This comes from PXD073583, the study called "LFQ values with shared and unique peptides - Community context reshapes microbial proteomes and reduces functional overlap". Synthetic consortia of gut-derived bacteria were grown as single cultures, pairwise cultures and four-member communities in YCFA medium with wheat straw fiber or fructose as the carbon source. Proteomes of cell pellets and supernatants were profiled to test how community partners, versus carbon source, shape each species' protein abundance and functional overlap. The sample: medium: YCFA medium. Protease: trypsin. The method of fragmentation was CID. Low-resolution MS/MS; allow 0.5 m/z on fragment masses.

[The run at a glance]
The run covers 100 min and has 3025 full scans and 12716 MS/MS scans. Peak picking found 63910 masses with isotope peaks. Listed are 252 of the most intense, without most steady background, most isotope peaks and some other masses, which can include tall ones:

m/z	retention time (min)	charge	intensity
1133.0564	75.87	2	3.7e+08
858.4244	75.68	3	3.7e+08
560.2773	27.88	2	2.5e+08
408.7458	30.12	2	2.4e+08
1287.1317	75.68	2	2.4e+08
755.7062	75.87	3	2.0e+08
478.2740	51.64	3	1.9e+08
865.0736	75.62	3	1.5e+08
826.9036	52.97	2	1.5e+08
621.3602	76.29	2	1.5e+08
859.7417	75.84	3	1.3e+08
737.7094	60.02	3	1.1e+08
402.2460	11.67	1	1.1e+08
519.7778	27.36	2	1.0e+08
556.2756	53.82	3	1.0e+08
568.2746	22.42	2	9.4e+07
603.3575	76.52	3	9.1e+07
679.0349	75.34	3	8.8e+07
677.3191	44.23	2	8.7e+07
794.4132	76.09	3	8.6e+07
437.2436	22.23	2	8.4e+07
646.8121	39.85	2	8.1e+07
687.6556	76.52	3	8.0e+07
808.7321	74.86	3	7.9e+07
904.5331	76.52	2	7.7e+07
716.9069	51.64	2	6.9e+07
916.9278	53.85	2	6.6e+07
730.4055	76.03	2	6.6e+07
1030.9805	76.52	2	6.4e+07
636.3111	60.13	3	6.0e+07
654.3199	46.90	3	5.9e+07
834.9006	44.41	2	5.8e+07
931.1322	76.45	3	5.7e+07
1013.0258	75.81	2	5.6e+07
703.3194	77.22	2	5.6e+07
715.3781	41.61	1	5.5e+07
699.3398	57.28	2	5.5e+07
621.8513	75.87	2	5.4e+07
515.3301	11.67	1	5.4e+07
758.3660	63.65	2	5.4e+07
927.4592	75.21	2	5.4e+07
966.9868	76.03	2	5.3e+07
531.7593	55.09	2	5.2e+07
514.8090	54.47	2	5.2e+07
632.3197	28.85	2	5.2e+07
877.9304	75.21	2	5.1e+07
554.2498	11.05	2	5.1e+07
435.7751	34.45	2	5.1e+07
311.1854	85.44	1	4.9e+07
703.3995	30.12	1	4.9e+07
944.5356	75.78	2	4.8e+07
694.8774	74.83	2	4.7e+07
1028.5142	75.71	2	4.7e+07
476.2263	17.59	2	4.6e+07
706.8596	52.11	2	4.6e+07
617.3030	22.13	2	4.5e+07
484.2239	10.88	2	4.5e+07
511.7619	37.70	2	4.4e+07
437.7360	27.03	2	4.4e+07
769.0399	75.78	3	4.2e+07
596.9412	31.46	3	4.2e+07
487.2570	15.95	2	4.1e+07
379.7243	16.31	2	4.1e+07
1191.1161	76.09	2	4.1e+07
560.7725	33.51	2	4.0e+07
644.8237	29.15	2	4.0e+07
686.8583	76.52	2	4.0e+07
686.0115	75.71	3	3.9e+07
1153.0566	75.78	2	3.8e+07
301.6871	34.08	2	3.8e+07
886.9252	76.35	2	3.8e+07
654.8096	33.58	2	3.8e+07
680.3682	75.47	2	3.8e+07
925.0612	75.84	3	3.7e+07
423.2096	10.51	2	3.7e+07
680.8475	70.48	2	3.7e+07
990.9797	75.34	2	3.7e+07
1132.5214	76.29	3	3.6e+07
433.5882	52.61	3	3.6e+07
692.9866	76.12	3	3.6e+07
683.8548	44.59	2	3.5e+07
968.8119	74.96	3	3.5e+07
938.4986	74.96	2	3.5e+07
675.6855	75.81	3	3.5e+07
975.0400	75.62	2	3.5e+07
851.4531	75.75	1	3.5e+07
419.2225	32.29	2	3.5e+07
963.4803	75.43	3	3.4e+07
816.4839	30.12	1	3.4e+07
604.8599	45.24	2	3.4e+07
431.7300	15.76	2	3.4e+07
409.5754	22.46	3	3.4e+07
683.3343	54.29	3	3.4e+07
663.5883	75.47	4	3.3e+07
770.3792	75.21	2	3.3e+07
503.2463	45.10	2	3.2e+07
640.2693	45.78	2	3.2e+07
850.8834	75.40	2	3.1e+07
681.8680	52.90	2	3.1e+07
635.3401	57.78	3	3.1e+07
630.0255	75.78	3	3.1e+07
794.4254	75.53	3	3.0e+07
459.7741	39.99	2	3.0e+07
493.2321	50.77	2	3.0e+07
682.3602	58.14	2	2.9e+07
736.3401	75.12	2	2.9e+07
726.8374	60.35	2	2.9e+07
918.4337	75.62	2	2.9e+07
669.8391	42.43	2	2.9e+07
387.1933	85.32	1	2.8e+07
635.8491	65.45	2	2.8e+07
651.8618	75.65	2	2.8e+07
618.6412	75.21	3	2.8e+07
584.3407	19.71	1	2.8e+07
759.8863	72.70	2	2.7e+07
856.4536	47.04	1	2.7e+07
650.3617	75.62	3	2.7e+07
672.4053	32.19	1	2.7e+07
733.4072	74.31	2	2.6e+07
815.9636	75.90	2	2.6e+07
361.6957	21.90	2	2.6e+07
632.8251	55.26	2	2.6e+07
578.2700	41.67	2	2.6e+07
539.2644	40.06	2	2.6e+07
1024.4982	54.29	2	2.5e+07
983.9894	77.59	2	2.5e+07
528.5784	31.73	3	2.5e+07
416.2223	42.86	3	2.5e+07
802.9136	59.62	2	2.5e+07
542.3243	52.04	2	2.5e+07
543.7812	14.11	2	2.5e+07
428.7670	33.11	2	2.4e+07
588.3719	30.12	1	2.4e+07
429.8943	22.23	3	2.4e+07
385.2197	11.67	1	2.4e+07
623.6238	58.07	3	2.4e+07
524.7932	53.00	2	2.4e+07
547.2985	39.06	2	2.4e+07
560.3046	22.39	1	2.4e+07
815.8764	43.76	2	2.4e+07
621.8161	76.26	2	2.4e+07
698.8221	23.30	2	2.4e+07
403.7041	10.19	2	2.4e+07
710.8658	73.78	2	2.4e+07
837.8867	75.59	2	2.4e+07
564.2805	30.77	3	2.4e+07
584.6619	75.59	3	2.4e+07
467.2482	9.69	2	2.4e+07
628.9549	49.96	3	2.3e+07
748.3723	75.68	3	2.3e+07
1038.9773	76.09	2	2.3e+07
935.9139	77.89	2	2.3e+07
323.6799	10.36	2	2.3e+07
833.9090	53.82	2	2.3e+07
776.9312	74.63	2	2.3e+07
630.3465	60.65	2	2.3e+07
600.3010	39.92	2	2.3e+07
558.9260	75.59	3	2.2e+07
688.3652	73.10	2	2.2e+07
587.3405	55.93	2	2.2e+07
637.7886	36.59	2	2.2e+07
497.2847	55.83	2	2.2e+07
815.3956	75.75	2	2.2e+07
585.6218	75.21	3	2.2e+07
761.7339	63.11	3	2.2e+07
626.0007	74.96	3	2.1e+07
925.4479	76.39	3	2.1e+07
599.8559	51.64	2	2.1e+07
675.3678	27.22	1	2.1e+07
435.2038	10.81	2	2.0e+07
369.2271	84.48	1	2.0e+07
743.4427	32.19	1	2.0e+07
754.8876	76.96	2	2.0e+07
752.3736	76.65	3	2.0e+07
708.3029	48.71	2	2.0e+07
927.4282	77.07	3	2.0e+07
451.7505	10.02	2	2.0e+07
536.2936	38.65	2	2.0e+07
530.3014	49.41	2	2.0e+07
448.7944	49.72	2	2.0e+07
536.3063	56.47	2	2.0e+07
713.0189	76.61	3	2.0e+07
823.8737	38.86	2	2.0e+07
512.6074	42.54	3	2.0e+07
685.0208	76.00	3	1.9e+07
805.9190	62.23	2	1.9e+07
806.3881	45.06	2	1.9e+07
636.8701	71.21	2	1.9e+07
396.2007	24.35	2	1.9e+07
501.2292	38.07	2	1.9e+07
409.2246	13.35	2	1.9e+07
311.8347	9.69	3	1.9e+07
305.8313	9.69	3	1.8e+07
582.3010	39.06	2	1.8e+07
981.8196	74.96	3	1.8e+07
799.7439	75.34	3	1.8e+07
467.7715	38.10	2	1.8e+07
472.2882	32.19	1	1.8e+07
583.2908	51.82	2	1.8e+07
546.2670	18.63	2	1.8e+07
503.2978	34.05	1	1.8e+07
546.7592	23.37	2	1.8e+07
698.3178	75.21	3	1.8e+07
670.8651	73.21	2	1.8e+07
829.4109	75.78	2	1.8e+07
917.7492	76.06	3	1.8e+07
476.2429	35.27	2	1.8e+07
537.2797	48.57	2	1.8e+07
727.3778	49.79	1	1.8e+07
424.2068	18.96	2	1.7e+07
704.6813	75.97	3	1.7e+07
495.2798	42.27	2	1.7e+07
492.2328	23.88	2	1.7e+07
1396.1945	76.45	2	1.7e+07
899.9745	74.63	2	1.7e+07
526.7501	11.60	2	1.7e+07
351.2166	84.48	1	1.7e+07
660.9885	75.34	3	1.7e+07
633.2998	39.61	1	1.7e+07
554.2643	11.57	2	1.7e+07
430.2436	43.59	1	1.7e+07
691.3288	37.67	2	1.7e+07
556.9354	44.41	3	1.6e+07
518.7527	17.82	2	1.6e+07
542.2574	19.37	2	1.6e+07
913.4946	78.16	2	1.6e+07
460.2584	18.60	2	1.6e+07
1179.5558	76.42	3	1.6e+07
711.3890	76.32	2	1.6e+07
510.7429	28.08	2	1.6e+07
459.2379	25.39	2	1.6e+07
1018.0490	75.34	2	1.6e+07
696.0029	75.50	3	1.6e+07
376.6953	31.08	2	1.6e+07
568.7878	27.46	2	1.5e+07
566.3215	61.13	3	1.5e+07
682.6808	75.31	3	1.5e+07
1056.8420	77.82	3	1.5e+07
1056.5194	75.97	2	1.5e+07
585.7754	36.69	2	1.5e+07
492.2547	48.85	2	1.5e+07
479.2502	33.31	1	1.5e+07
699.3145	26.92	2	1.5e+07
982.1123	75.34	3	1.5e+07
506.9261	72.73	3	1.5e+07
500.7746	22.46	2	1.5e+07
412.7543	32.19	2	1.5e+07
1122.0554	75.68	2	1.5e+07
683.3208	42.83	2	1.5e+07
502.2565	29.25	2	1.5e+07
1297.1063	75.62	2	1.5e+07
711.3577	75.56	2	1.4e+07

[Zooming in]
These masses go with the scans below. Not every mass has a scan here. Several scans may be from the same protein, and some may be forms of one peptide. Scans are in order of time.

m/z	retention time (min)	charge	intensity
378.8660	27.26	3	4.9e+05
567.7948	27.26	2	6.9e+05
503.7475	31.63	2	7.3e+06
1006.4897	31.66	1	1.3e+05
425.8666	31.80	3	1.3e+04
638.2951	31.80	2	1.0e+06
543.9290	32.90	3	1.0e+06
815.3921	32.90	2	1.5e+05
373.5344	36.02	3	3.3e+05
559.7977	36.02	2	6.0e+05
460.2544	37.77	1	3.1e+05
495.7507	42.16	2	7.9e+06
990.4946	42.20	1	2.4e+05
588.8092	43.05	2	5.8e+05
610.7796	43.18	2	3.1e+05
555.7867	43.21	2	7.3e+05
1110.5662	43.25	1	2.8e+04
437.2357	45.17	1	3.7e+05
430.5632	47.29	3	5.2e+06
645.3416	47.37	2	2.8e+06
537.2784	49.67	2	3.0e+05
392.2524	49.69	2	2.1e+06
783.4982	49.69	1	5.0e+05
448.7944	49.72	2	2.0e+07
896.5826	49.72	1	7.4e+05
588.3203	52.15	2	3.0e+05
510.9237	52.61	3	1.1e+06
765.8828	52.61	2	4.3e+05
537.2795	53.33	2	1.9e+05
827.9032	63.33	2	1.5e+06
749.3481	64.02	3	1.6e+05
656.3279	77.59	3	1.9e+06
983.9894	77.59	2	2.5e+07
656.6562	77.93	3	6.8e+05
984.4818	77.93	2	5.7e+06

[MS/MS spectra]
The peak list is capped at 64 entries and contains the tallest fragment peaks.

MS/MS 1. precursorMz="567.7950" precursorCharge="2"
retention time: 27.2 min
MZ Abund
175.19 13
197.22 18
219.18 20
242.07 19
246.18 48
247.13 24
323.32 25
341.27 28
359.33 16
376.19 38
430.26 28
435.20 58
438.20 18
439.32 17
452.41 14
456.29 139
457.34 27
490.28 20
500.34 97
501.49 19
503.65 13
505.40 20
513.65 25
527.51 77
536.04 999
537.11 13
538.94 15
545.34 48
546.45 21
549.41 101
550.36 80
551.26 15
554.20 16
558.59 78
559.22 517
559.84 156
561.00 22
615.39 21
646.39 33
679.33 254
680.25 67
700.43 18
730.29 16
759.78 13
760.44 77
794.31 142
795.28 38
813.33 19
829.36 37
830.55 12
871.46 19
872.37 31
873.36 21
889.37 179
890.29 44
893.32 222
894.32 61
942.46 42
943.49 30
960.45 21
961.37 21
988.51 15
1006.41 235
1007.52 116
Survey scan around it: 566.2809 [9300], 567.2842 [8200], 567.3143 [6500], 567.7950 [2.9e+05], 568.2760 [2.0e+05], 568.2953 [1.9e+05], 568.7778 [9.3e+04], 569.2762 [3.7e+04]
Leading candidate: KLVDDEIM[Oxidation]R
Est. probability: 99%
Protein: Leucyl aminopeptidase (Aminopeptidase T) (SAMN02745229_00281, A0A1M5QEV9, Butyrivibrio fibrisolvens)
Ion assignments: b3-H2O (323.32); b3 (341.27); y3 (435.20); b4 (456.29); b4 isotope (457.34); p-H2O^2 (559.22); y5 (679.33); y5 isotope (680.25); y6 (794.31); y6 isotope (795.28); y7 (893.32); y7 isotope (894.32); b8-H2O (942.46); b8 (960.45); y8 (1006.41); y8 isotope (1007.52)

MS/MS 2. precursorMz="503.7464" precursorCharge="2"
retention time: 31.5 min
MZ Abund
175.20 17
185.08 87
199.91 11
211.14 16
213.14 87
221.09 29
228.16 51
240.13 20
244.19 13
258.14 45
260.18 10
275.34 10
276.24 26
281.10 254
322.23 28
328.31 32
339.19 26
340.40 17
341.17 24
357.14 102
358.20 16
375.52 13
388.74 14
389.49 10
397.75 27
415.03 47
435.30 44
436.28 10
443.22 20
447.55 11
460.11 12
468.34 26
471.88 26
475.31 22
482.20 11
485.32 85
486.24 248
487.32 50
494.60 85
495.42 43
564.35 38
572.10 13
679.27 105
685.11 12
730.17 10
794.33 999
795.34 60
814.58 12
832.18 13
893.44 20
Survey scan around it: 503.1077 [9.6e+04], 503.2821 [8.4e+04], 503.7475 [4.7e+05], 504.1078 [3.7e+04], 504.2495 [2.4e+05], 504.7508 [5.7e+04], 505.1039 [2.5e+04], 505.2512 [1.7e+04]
Against scan 1, this peptide measures about 128.10 Da lighter. Recurring here: scan 1's y3, y5, y6 and y7. Shifted by that mass: scan 1's b3 to 213.14 (b2 here), b4 to 328.31 (b3 here).
Leading candidate: LVDDEIM[Oxidation]R
Est. probability: 99%
Protein: Leucyl aminopeptidase (Aminopeptidase T) (SAMN02745229_00281, A0A1M5QEV9, Butyrivibrio fibrisolvens)
Ion assignments: a2 (185.08); b2 (213.14); y2 (322.23); b3 (328.31); y6^2 (397.75); y3 (435.30); y3 isotope (436.28); p-H2O^2 (494.60); y4 (564.35); y5 (679.27); y6 (794.33); y6 isotope (795.34); y7 (893.44)

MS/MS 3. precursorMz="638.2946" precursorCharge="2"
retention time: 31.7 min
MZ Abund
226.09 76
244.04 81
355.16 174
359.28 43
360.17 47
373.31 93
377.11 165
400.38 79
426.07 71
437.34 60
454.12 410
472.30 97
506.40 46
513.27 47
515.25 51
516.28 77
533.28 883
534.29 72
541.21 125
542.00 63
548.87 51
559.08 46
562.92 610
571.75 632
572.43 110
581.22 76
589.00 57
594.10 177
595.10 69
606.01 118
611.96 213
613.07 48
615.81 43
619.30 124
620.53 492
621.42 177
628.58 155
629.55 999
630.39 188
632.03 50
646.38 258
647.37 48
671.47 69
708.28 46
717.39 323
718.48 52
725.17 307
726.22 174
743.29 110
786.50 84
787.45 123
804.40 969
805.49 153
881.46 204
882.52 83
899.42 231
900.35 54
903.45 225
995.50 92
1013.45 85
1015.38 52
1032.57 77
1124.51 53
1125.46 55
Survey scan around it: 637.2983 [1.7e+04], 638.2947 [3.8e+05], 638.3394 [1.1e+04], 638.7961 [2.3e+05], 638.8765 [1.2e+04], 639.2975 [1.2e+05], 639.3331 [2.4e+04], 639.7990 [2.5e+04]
Leading candidate: ENEVSALRNED
Est. probability: 99%
Protein: Leucyl aminopeptidase (Aminopeptidase T) (SAMN02745229_00281, A0A1M5QEV9, Butyrivibrio fibrisolvens)
Ion assignments: b2-H2O (226.09); b2 (244.04); b3-H2O (355.16); y3-NH3 (360.17); b3 (373.31); y3 (377.11); b4-H2O (454.12); b4 (472.30); y4-H2O (515.25); y4-NH3 (516.28); y4 (533.28); y4 isotope (534.29); b5-H2O (541.21); b10^2 (571.75); p-H2O^2 (629.55); y5 (646.38); y5 isotope (647.37); y6 (717.39); y6 isotope (718.48); b7 (743.29); y7-NH3 (787.45); y7 (804.40); y7 isotope (805.49); b8-H2O (881.46); b8-H2O isotope (882.52); b8 (899.42); b8 isotope (900.35); y8 (903.45); b9-H2O (995.50); b9 (1013.45); y9 (1032.57); b10-H2O (1124.51); b10-NH3 (1125.46)

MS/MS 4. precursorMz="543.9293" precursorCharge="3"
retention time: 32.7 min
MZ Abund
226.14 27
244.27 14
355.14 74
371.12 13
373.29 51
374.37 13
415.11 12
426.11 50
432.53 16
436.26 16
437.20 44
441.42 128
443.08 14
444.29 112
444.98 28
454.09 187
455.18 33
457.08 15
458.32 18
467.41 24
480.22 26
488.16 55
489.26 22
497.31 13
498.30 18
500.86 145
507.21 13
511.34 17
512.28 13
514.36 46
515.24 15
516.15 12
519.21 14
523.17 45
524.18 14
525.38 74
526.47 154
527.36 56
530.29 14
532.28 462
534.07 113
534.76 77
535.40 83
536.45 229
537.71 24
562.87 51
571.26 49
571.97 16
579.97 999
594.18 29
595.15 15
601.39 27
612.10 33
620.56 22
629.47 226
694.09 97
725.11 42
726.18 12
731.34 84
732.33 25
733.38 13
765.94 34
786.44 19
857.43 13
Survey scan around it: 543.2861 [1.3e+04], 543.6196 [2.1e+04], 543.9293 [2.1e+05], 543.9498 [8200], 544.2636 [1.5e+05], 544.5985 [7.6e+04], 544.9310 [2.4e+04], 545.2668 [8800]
Leading candidate: ENEVSALRNEDPEK
Est. probability: 99%
Protein: Leucyl aminopeptidase (Aminopeptidase T) (SAMN02745229_00281, A0A1M5QEV9, Butyrivibrio fibrisolvens)
Ion assignments: b2-H2O (226.14); b8-H2O^2 (441.42); y7^2 or a4 (444.29); b4-H2O (454.09); y4 (488.16); y4 isotope (489.26); y8^2 (500.86); y9^2 (536.45); y10^2 (579.97); y11^2 or b11^2 (629.47); y12^2 (694.09); y6 (731.34); y6 isotope (732.33)

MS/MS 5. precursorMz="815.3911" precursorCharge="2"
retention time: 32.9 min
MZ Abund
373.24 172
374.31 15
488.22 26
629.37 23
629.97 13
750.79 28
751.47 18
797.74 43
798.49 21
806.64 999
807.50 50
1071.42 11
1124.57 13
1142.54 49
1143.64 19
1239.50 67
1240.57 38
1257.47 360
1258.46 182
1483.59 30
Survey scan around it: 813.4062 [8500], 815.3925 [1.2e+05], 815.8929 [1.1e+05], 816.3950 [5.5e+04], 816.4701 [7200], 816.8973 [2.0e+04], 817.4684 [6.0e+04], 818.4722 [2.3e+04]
Leading candidate: ENEVSALRNEDPEK
Est. probability: 99%
Protein: Leucyl aminopeptidase (Aminopeptidase T) (SAMN02745229_00281, A0A1M5QEV9, Butyrivibrio fibrisolvens)
Ion assignments: y3 or b3 (373.24); y4 (488.22); y13^2 (750.79); p-H2O^2 (806.64); b10-H2O (1124.57); b10 (1142.54); b10 isotope (1143.64); y11 or b11 (1257.47)

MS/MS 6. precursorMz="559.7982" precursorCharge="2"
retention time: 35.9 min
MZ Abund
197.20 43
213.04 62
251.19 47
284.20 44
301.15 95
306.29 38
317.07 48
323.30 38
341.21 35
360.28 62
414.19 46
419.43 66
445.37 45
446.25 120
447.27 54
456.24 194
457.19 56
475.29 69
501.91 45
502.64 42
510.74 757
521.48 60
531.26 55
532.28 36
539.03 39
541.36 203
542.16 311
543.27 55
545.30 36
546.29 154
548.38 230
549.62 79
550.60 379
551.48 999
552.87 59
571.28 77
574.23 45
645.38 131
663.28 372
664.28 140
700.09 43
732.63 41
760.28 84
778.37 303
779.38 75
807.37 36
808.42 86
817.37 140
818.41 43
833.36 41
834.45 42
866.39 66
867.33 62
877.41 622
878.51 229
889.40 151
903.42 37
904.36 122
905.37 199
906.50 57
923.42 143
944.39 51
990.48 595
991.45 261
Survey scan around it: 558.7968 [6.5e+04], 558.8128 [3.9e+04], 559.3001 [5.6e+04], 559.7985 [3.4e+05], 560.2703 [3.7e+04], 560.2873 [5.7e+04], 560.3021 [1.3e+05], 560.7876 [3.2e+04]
Against scan 1, the neutral mass is about 15.99 Da lighter. Shared peaks include scan 1's b3 and b4. Moved by the same mass: scan 1's b8 to 944.39, y5 to 663.28, y6 to 778.37, y7 to 877.41, y8 to 990.48.
Leading candidate: KLVDDEIMR
Est. probability: 99%
Protein: Leucyl aminopeptidase (Aminopeptidase T) (SAMN02745229_00281, A0A1M5QEV9, Butyrivibrio fibrisolvens)
Ion assignments: y2 (306.29); b3 (341.21); b4 (456.24); b4 isotope (457.19); y4-NH3 (531.26); y4 (548.38); p-H2O^2 (550.60); b5 (571.28); y5-H2O (645.38); y5 (663.28); y5 isotope (664.28); y6-H2O (760.28); y6 (778.37); y6 isotope (779.38); y7 (877.41); y7 isotope (878.51); b8 (944.39); y8 (990.48); y8 isotope (991.45)

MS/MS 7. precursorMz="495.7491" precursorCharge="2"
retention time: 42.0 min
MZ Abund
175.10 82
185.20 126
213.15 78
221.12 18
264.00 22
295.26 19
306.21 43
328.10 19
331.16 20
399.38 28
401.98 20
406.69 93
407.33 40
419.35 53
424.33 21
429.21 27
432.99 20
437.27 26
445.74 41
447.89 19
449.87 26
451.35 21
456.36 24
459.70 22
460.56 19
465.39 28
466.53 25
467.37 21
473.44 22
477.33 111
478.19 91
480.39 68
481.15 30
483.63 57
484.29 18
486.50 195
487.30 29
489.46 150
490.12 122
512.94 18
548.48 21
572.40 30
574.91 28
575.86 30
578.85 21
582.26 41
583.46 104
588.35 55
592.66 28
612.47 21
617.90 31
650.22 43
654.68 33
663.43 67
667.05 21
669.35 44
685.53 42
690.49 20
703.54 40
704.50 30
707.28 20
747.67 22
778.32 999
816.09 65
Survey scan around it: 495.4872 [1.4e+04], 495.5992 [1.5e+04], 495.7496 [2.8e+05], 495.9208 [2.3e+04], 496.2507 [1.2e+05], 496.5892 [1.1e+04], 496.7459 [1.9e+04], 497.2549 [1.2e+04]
Relative to scan 2, this peptide measures about 15.99 Da lighter. The peaks in common include scan 2's b2. Shifted by that mass: that scan's y2 to 306.21, y3 to 419.35, y5 to 663.43, y6 to 778.32.
Leading candidate: LVDDEIMR
Est. probability: 99%
Protein: Leucyl aminopeptidase (Aminopeptidase T) (SAMN02745229_00281, A0A1M5QEV9, Butyrivibrio fibrisolvens)
Ion assignments: y1 (175.10); a2 (185.20); b2 (213.15); y2 (306.21); y3 (419.35); p-H2O^2 (486.50); b5 (572.40); y5 (663.43); y6 (778.32)

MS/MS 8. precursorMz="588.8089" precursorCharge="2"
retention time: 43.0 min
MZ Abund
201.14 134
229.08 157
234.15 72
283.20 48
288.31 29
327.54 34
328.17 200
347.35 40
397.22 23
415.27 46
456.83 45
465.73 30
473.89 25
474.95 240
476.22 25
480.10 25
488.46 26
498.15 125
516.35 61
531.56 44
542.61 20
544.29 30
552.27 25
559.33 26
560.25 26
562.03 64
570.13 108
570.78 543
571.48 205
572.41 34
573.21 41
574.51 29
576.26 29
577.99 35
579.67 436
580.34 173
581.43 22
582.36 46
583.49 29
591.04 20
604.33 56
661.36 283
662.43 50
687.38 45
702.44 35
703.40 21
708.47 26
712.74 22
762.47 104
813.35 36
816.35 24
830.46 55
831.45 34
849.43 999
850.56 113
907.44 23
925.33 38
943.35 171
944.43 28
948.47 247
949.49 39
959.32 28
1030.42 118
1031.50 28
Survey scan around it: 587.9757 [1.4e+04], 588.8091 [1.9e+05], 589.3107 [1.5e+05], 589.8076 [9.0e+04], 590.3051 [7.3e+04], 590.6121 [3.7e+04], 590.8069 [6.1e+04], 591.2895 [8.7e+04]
Leading candidate: DLVSTGEQISK
Est. probability: 99%
Protein: UPF0210 protein SAMN02745229_00422 (SAMN02745229_00422, A0A1M5SWC4, Butyrivibrio fibrisolvens)
Ion assignments: a2 (201.14); b2 (229.08); y2 (234.15); b3 (328.17); y3 (347.35); b4-H2O (397.22); b4 (415.27); y9^2 (474.95); b5-H2O (498.15); b5 (516.35); b6 (573.21); p-H2O^2 (579.67); y5 (604.33); y6 (661.36); y6 isotope (662.43); b7 (702.44); y7 (762.47); b8-NH3 (813.35); b8 (830.46); y8 (849.43); y8 isotope (850.56); b9 (943.35); b9 isotope (944.43); y9 (948.47); y9 isotope (949.49); b10 (1030.42); b10 isotope (1031.50)

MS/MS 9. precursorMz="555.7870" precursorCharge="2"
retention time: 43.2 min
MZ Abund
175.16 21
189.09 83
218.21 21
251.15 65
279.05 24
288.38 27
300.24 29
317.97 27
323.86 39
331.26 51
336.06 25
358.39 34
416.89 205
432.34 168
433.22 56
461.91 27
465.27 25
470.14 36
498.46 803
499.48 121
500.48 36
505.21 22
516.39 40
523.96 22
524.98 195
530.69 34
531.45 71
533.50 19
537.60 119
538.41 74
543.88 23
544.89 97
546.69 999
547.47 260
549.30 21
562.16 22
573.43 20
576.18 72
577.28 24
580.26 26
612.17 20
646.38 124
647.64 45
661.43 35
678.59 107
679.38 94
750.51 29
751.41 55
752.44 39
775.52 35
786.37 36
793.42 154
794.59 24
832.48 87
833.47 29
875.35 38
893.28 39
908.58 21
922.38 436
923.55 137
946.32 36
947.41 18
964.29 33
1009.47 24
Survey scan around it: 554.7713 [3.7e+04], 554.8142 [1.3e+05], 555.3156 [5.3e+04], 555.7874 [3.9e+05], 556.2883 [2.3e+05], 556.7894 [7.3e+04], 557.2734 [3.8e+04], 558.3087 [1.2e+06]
Leading candidate: TSEDFVTIAK
Est. probability: 99%
Protein: UPF0210 protein SAMN02745229_00422 (SAMN02745229_00422, A0A1M5SWC4, Butyrivibrio fibrisolvens)
Ion assignments: b2 (189.09); y2 (218.21); b3-H2O (300.24); y3 (331.26); y4 (432.34); b4 (433.22); y8^2 (461.91); y5 (531.45); p-H2O^2 (546.69); b5 (580.26); y6 (678.59); b6 (679.38); y7-H2O (775.52); y7 (793.42); y7 isotope (794.59); y8 (922.38); y8 isotope (923.55)

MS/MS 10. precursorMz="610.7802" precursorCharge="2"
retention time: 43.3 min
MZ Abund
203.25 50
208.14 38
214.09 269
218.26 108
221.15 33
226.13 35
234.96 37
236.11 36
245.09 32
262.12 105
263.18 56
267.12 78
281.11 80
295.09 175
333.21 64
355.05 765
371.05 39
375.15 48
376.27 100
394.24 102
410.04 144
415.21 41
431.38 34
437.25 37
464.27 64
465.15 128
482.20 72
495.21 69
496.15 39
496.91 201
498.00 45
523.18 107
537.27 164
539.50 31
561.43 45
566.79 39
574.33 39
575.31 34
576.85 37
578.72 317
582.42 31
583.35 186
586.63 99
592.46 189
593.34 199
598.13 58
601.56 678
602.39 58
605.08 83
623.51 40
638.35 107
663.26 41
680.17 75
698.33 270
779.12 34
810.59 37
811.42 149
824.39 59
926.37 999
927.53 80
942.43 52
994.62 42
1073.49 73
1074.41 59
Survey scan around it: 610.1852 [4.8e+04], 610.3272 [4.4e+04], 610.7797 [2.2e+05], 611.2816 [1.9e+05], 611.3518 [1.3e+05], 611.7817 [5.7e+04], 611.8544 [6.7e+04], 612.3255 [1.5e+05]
Leading candidate: FM[Oxidation]DLDTYTAK
Est. probability: 99%
Protein: GDSL-like Lipase/Acylhydrolase (SAMN02745229_02877, A0A1M6A4P7, Butyrivibrio fibrisolvens)
Ion assignments: y2 (218.26); a2 (267.12); b2 (295.09); b3 (410.04); y4-NH3 (465.15); y4 (482.20); a4 (495.21); b4 (523.18); y9^2 (537.27); y5 (583.35); p-H2O^2 (601.56); b5 (638.35); y6 (698.33); y7 (811.42); y8 (926.37); y8 isotope (927.53); y9 (1073.49)

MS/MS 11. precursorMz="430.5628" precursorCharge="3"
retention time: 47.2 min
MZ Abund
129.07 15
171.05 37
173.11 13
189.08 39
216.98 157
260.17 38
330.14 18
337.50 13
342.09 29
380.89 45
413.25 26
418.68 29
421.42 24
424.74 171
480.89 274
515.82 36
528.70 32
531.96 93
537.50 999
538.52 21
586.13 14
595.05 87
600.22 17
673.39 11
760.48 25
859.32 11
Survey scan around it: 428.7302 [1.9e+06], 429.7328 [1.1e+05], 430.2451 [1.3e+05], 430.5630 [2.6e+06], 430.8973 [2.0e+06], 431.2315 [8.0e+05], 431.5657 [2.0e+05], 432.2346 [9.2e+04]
Leading candidate: TDITVSFHELK
Est. probability: 99%
Protein: Leucyl aminopeptidase (Aminopeptidase T) (SAMN02745229_00281, A0A1M5QEV9, Butyrivibrio fibrisolvens)
Ion assignments: a2 (189.08); b2 (216.98); y2 (260.17); b3 (330.14); y6^2 (380.89); b4-H2O (413.25); y7-H2O^2 (421.42); p-H2O^3 (424.74); y8^2 (480.89); b9^2 (515.82); y9^2 (537.50); y10^2 (595.05); y5 (673.39); y6 (760.48)

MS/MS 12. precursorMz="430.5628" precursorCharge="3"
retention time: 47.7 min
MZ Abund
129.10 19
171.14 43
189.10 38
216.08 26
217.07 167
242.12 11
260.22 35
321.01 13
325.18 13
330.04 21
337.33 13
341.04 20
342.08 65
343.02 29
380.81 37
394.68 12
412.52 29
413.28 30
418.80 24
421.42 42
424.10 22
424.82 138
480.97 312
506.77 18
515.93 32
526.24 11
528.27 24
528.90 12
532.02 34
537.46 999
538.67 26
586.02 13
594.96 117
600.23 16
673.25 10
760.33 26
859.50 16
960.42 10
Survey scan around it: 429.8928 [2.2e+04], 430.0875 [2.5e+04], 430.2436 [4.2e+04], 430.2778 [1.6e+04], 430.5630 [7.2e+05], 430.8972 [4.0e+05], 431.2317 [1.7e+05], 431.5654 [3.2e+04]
The same precursor as scan 11. Shared peaks include scan 11's b3, b9^2, y2, y6, y6^2, y8^2, y9^2 and y10^2.
Leading candidate: TDITVSFHELK
Est. probability: 99%
Protein: Leucyl aminopeptidase (Aminopeptidase T) (SAMN02745229_00281, A0A1M5QEV9, Butyrivibrio fibrisolvens)
Ion assignments: a2 (189.10); b2 (217.07); y2 (260.22); b3 (330.04); y6^2 (380.81); b4-H2O (413.28); y7-H2O^2 (421.42); p-H2O^3 (424.82); y8^2 (480.97); b9^2 (515.93); y9-H2O^2 (528.27); y9^2 (537.46); y10^2 (594.96); y6 (760.33); y7 (859.50)

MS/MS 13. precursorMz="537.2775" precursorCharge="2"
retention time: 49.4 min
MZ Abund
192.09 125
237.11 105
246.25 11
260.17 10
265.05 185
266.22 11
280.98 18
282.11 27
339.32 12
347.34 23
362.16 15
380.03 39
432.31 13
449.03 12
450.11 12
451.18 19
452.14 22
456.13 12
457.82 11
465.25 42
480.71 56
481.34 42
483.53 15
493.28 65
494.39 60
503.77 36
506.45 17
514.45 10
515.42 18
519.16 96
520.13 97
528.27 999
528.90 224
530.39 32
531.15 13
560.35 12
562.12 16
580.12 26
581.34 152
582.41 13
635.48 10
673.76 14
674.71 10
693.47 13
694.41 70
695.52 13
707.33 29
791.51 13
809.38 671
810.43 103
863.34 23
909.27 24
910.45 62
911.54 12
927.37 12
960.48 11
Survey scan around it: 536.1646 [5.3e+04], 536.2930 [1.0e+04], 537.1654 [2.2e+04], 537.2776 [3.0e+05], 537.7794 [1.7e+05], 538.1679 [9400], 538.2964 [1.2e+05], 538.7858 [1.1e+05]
Leading candidate: YTDLSFTVK
Est. probability: 99%
Protein: Leucyl aminopeptidase (Aminopeptidase T) (SAMN02745229_00281, A0A1M5QEV9, Butyrivibrio fibrisolvens)
Ion assignments: a2 (237.11); b2 (265.05); y5-H2O^2 (282.11); y3 (347.34); b3 (380.03); a4 (465.25); b4 (493.28); p-H2O^2 (528.27); b5 (580.12); y5 (581.34); y5 isotope (582.41); y6 (694.41); y6 isotope (695.52); y7 (809.38); y7 isotope (810.43); b8-H2O (909.27); y8 (910.45); y8 isotope (911.54)

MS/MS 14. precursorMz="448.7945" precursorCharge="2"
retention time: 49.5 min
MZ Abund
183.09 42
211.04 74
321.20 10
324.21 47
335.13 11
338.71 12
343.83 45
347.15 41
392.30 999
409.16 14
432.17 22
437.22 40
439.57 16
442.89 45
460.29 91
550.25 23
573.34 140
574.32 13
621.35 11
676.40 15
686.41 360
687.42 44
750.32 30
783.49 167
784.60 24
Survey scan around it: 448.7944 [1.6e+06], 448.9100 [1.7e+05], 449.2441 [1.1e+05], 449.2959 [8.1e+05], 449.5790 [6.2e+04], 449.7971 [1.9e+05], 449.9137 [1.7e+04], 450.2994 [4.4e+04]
Leading candidate: LPILIAEK
Est. probability: 99%
Protein: Leucyl aminopeptidase (Aminopeptidase T) (SAMN02745229_00281, A0A1M5QEV9, Butyrivibrio fibrisolvens)
Ion assignments: a2 (183.09); b2 (211.04); b3 (324.21); y6^2 (343.83); y3 (347.15); y7^2 (392.30); b4 (437.22); y4 (460.29); b5 (550.25); y5 (573.34); y5 isotope (574.32); b6 (621.35); y6 (686.41); y6 isotope (687.42); b7 (750.32); y7 (783.49); y7 isotope (784.60)

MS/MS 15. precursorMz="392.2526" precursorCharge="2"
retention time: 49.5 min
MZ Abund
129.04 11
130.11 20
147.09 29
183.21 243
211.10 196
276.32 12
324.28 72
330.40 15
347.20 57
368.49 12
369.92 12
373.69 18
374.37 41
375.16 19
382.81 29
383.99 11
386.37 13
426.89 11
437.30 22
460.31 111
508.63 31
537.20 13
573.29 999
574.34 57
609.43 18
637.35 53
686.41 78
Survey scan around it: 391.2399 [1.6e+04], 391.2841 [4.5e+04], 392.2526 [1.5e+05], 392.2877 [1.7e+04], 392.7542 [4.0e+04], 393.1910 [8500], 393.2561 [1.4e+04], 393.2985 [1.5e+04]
Compared with scan 14, the neutral mass is about 113.08 Da lighter. Recurring here: that scan's y3, y4, y5 and y6. Moved by the same mass: that scan's b3 to 211.10 (b2 here), b4 to 324.28 (b3 here), b5 to 437.30 (b4 here), b7 to 637.35 (b6 here).
Leading candidate: PILIAEK
Est. probability: 99%
Protein: Leucyl aminopeptidase (Aminopeptidase T) (SAMN02745229_00281, A0A1M5QEV9, Butyrivibrio fibrisolvens)
Ion assignments: y1 (147.09); a2 (183.21); b2 (211.10); b3 (324.28); y3 (347.20); b4 (437.30); y4 (460.31); y5 (573.29); y5 isotope (574.34); b6 (637.35); y6 (686.41)

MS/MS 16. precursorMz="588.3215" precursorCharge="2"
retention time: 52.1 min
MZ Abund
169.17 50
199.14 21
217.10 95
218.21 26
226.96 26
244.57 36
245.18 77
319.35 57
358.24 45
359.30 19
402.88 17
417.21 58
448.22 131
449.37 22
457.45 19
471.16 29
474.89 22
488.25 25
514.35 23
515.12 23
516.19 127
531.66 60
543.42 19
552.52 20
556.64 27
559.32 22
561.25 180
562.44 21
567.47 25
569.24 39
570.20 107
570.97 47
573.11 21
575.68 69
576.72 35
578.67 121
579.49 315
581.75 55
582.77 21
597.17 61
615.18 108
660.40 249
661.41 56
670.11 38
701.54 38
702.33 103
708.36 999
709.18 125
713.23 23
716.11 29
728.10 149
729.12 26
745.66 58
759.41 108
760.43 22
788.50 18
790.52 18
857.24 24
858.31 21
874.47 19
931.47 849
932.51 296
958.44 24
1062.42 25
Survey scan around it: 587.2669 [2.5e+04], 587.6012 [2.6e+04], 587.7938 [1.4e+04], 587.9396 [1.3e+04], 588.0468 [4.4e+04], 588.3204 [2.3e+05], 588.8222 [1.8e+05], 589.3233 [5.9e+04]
Leading candidate: LMGDVVLETAK
Est. probability: 99%
Protein: UPF0210 protein SAMN02745229_00422 (SAMN02745229_00422, A0A1M5SWC4, Butyrivibrio fibrisolvens)
Ion assignments: a2 (217.10); b2 (245.18); b4 (417.21); y4 (448.22); y4 isotope (449.37); a5 (488.25); b5 (516.19); y5 (561.25); y5 isotope (562.44); p-H2O^2 (579.49); b6-H2O (597.17); b6 (615.18); y6 (660.40); y6 isotope (661.41); y7 (759.41); y7 isotope (760.43); y8 (874.47); y9 (931.47); y9 isotope (932.51); b9 (958.44); y10 (1062.42)

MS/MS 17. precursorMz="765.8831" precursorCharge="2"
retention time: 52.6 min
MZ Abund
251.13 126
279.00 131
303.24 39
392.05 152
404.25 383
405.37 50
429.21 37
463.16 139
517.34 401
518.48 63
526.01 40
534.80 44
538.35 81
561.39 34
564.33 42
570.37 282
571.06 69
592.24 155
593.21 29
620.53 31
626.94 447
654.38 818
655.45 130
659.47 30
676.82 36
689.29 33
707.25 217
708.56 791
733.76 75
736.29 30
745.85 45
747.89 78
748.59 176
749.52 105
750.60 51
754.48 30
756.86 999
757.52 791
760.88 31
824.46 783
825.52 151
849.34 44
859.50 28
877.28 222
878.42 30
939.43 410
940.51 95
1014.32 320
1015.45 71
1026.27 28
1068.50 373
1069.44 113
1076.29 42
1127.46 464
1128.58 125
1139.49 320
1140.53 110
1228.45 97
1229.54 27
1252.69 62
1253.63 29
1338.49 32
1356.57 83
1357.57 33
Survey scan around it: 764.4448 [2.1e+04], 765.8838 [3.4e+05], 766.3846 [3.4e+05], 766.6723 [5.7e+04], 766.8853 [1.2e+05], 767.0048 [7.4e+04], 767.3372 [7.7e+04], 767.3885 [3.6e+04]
Leading candidate: DYLAEDGIHLTQR
Est. probability: 99%
Protein: GDSL-like Lipase/Acylhydrolase (SAMN02745229_02877, A0A1M6A4P7, Butyrivibrio fibrisolvens)
Ion assignments: a2 (251.13); b2 (279.00); y2 (303.24); b3 (392.05); y3 (404.25); y3 isotope (405.37); b4 (463.16); y4 (517.34); y4 isotope (518.48); y9^2 (534.80); y10^2 (570.37); b5 (592.24); b5 isotope (593.21); y11^2 (626.94); y5 (654.38); y5 isotope (655.45); b6-H2O (689.29); b6 (707.25); y12^2 (708.56); a7 (736.29); p-H2O^2 (756.86); y7 (824.46); y7 isotope (825.52); a8 (849.34); b8 (877.28); b8 isotope (878.42); y8 (939.43); y8 isotope (940.51); b9 (1014.32); b9 isotope (1015.45); y9 (1068.50); y9 isotope (1069.44); b10 (1127.46); b10 isotope (1128.58); y10 (1139.49); y10 isotope (1140.53); b11 (1228.45); b11 isotope (1229.54); y11 (1252.69); y11 isotope (1253.63); b12-H2O (1338.49); b12 (1356.57); b12 isotope (1357.57)

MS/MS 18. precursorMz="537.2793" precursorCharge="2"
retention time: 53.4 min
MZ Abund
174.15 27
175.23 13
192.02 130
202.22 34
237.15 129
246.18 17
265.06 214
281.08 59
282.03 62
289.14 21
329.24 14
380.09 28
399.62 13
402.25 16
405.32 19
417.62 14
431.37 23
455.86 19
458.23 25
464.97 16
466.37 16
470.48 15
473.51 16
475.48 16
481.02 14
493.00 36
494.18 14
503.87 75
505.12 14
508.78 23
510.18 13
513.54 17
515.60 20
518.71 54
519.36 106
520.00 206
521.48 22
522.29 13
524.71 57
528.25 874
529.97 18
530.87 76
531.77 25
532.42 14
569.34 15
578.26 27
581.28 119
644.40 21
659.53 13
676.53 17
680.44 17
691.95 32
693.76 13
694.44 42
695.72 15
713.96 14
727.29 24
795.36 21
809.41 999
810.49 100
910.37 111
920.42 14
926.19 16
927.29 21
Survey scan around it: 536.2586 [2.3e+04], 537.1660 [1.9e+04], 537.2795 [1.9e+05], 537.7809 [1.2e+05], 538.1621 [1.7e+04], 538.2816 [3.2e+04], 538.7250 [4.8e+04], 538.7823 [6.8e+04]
The same precursor as scan 13, but 4 min later. The peaks in common include that scan's b2, b3, y5, y6, y7 and y8.
Leading candidate: YTDLSFTVK
Est. probability: 99%
Protein: Leucyl aminopeptidase (Aminopeptidase T) (SAMN02745229_00281, A0A1M5QEV9, Butyrivibrio fibrisolvens)
Ion assignments: a2 (237.15); b2 (265.06); b3 (380.09); p-H2O^2 (528.25); y5 (581.28); y6 (694.44); b6 (727.29); y7 (809.41); y7 isotope (810.49); y8 (910.37); b8 (927.29)

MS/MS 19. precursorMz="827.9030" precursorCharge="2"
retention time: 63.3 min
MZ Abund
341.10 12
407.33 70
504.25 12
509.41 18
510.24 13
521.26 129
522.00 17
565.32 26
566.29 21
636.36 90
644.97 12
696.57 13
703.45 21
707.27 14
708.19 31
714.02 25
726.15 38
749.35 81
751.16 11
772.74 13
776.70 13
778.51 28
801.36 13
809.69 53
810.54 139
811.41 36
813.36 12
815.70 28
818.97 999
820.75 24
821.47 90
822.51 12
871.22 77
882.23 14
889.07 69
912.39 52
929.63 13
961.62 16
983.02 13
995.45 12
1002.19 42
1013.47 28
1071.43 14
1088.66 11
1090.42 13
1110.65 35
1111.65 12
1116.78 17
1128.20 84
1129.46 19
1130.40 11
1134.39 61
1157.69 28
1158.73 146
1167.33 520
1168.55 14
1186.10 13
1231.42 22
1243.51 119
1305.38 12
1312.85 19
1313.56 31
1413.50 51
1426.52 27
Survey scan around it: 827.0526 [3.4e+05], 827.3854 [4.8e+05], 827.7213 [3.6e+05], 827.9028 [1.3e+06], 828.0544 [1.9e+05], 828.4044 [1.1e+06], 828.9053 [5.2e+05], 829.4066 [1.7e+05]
Leading candidate: QLGLDDTYLDNPYK
Est. probability: 99%
Protein: GDSL-like Lipase/Acylhydrolase (SAMN02745229_02877, A0A1M6A4P7, Butyrivibrio fibrisolvens)
Ion assignments: y3 (407.33); y4 (521.26); y5 (636.36); b7-NH3 (726.15); y6 (749.35); p-H2O^2 (818.97); y7 (912.39); y8 (1013.47); y9-H2O (1110.65); y9-H2O isotope (1111.65); y9 (1128.20); b10 (1134.39); b11-NH3 (1231.42); y10 (1243.51); y12 (1413.50)

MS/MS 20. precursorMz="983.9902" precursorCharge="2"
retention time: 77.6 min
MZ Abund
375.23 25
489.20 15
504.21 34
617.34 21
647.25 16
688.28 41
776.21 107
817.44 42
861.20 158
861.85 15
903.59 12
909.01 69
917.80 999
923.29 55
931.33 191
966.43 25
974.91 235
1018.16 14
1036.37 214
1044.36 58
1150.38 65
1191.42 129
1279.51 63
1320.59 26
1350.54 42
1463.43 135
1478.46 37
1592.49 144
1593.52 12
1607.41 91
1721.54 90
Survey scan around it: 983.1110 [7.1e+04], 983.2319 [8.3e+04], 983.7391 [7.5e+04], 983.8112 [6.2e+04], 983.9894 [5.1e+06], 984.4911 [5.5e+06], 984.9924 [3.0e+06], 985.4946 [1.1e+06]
Leading candidate: FVLEGTEFLNEALEELN
Est. probability: 99%
Protein: Leucyl aminopeptidase (Aminopeptidase T) (SAMN02745229_00281, A0A1M5QEV9, Butyrivibrio fibrisolvens)
Ion assignments: y3 (375.23); b4 (489.20); y4 (504.21); y5 (617.34); b6 (647.25); y6 (688.28); b7 (776.21); y7 (817.44); b8 (923.29); y8 (931.33); p-H2O^2 (974.91); b9 (1036.37); y9 (1044.36); b10 (1150.38); y10 (1191.42); b11 (1279.51); y11 (1320.59); b12 (1350.54); b13 (1463.43); y13 (1478.46); b14 (1592.49); b14 isotope (1593.52); y14 (1607.41); b15 (1721.54)

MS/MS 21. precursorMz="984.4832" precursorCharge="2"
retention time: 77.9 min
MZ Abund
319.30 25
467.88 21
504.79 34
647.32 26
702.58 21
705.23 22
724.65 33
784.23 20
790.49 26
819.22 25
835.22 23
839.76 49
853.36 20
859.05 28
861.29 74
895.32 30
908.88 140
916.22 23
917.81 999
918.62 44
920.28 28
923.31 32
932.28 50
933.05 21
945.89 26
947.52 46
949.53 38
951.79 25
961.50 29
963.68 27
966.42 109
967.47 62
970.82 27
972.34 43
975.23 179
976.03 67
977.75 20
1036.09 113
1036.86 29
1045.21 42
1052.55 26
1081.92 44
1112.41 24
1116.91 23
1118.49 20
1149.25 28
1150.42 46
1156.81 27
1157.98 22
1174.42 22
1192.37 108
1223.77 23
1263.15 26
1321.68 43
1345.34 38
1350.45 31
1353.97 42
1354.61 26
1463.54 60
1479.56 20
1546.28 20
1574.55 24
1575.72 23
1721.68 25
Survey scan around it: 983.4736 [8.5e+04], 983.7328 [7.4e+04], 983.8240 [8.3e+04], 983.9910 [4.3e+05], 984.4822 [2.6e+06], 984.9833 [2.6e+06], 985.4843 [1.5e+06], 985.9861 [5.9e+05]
Against scan 20, this peptide measures about 0.99 Da heavier. The peaks in common include scan 20's b8, b10, b12 and b13.
Leading candidate: FVLEGTEFLNEALEELN[Deamidated]
Est. probability: 95%
Protein: Leucyl aminopeptidase (Aminopeptidase T) (SAMN02745229_00281, A0A1M5QEV9, Butyrivibrio fibrisolvens)
Ion assignments: a8 (895.32); b16^2 (917.81); b8 (923.31); y8 (932.28); p-H2O^2 (975.23); b10 (1150.42); y10-H2O (1174.42); y10 (1192.37); b12 (1350.45); b13 (1463.54); y13 (1479.56); b14-H2O (1574.55)

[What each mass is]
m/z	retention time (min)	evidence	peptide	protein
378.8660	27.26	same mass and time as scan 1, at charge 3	KLVDDEIM[Oxidation]R	Leucyl aminopeptidase (Aminopeptidase T) (A0A1M5QEV9)
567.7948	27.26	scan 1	KLVDDEIM[Oxidation]R	Leucyl aminopeptidase (Aminopeptidase T) (A0A1M5QEV9)
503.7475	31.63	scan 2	LVDDEIM[Oxidation]R	Leucyl aminopeptidase (Aminopeptidase T) (A0A1M5QEV9)
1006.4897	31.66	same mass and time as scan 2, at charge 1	LVDDEIM[Oxidation]R	Leucyl aminopeptidase (Aminopeptidase T) (A0A1M5QEV9)
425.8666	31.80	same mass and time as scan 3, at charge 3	ENEVSALRNED	Leucyl aminopeptidase (Aminopeptidase T) (A0A1M5QEV9)
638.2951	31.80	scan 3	ENEVSALRNED	Leucyl aminopeptidase (Aminopeptidase T) (A0A1M5QEV9)
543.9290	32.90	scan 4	ENEVSALRNEDPEK	Leucyl aminopeptidase (Aminopeptidase T) (A0A1M5QEV9)
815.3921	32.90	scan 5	ENEVSALRNEDPEK	Leucyl aminopeptidase (Aminopeptidase T) (A0A1M5QEV9)
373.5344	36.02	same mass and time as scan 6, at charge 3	KLVDDEIMR	Leucyl aminopeptidase (Aminopeptidase T) (A0A1M5QEV9)
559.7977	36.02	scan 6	KLVDDEIMR	Leucyl aminopeptidase (Aminopeptidase T) (A0A1M5QEV9)
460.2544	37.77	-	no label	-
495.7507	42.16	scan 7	LVDDEIMR	Leucyl aminopeptidase (Aminopeptidase T) (A0A1M5QEV9)
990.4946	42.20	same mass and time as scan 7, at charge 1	LVDDEIMR	Leucyl aminopeptidase (Aminopeptidase T) (A0A1M5QEV9)
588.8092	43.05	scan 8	DLVSTGEQISK	UPF0210 protein SAMN02745229_00422 (A0A1M5SWC4)
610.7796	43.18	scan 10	FM[Oxidation]DLDTYTAK	GDSL-like Lipase/Acylhydrolase (A0A1M6A4P7)
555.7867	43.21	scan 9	TSEDFVTIAK	UPF0210 protein SAMN02745229_00422 (A0A1M5SWC4)
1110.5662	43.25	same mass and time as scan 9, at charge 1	TSEDFVTIAK	UPF0210 protein SAMN02745229_00422 (A0A1M5SWC4)
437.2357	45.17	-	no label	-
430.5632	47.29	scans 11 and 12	TDITVSFHELK	Leucyl aminopeptidase (Aminopeptidase T) (A0A1M5QEV9)
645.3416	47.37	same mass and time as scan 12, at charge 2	TDITVSFHELK	Leucyl aminopeptidase (Aminopeptidase T) (A0A1M5QEV9)
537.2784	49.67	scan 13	YTDLSFTVK	Leucyl aminopeptidase (Aminopeptidase T) (A0A1M5QEV9)
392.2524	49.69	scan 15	PILIAEK	Leucyl aminopeptidase (Aminopeptidase T) (A0A1M5QEV9)
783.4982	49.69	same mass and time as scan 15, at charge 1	PILIAEK	Leucyl aminopeptidase (Aminopeptidase T) (A0A1M5QEV9)
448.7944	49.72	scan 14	LPILIAEK	Leucyl aminopeptidase (Aminopeptidase T) (A0A1M5QEV9)
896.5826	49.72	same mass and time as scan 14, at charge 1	LPILIAEK	Leucyl aminopeptidase (Aminopeptidase T) (A0A1M5QEV9)
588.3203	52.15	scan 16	LMGDVVLETAK	UPF0210 protein SAMN02745229_00422 (A0A1M5SWC4)
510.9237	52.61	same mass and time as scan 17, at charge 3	DYLAEDGIHLTQR	GDSL-like Lipase/Acylhydrolase (A0A1M6A4P7)
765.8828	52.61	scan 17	DYLAEDGIHLTQR	GDSL-like Lipase/Acylhydrolase (A0A1M6A4P7)
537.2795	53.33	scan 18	YTDLSFTVK	Leucyl aminopeptidase (Aminopeptidase T) (A0A1M5QEV9)
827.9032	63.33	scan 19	QLGLDDTYLDNPYK	GDSL-like Lipase/Acylhydrolase (A0A1M6A4P7)
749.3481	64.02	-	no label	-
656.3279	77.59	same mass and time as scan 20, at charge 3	FVLEGTEFLNEALEELN	Leucyl aminopeptidase (Aminopeptidase T) (A0A1M5QEV9)
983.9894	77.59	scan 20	FVLEGTEFLNEALEELN	Leucyl aminopeptidase (Aminopeptidase T) (A0A1M5QEV9)
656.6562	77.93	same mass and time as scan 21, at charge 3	FVLEGTEFLNEALEELN[Deamidated]	Leucyl aminopeptidase (Aminopeptidase T) (A0A1M5QEV9)
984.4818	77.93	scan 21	FVLEGTEFLNEALEELN[Deamidated]	Leucyl aminopeptidase (Aminopeptidase T) (A0A1M5QEV9)

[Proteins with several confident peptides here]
- Scans 1, 2, 3, 4, 5, 6, 7, 11, 12, 13, 14, 15, 18, 20 and 21: 9 peptides of Leucyl aminopeptidase (Aminopeptidase T) (SAMN02745229_00281, A0A1M5QEV9, Butyrivibrio fibrisolvens). These scans cover residues 437-447, 494-502, 522-530, 561-568, 600-613 and 650-666 of its 666 residues.
- Scans 8, 9 and 16: 3 peptides of UPF0210 protein SAMN02745229_00422 (SAMN02745229_00422, A0A1M5SWC4, Butyrivibrio fibrisolvens). These scans cover residues 55-65, 91-100 and 166-176 of its 454 residues.
- Scans 10, 17 and 19: 3 peptides of GDSL-like Lipase/Acylhydrolase (SAMN02745229_02877, A0A1M6A4P7, Butyrivibrio fibrisolvens). These scans cover residues 298-320 and 336-349 of its 353 residues.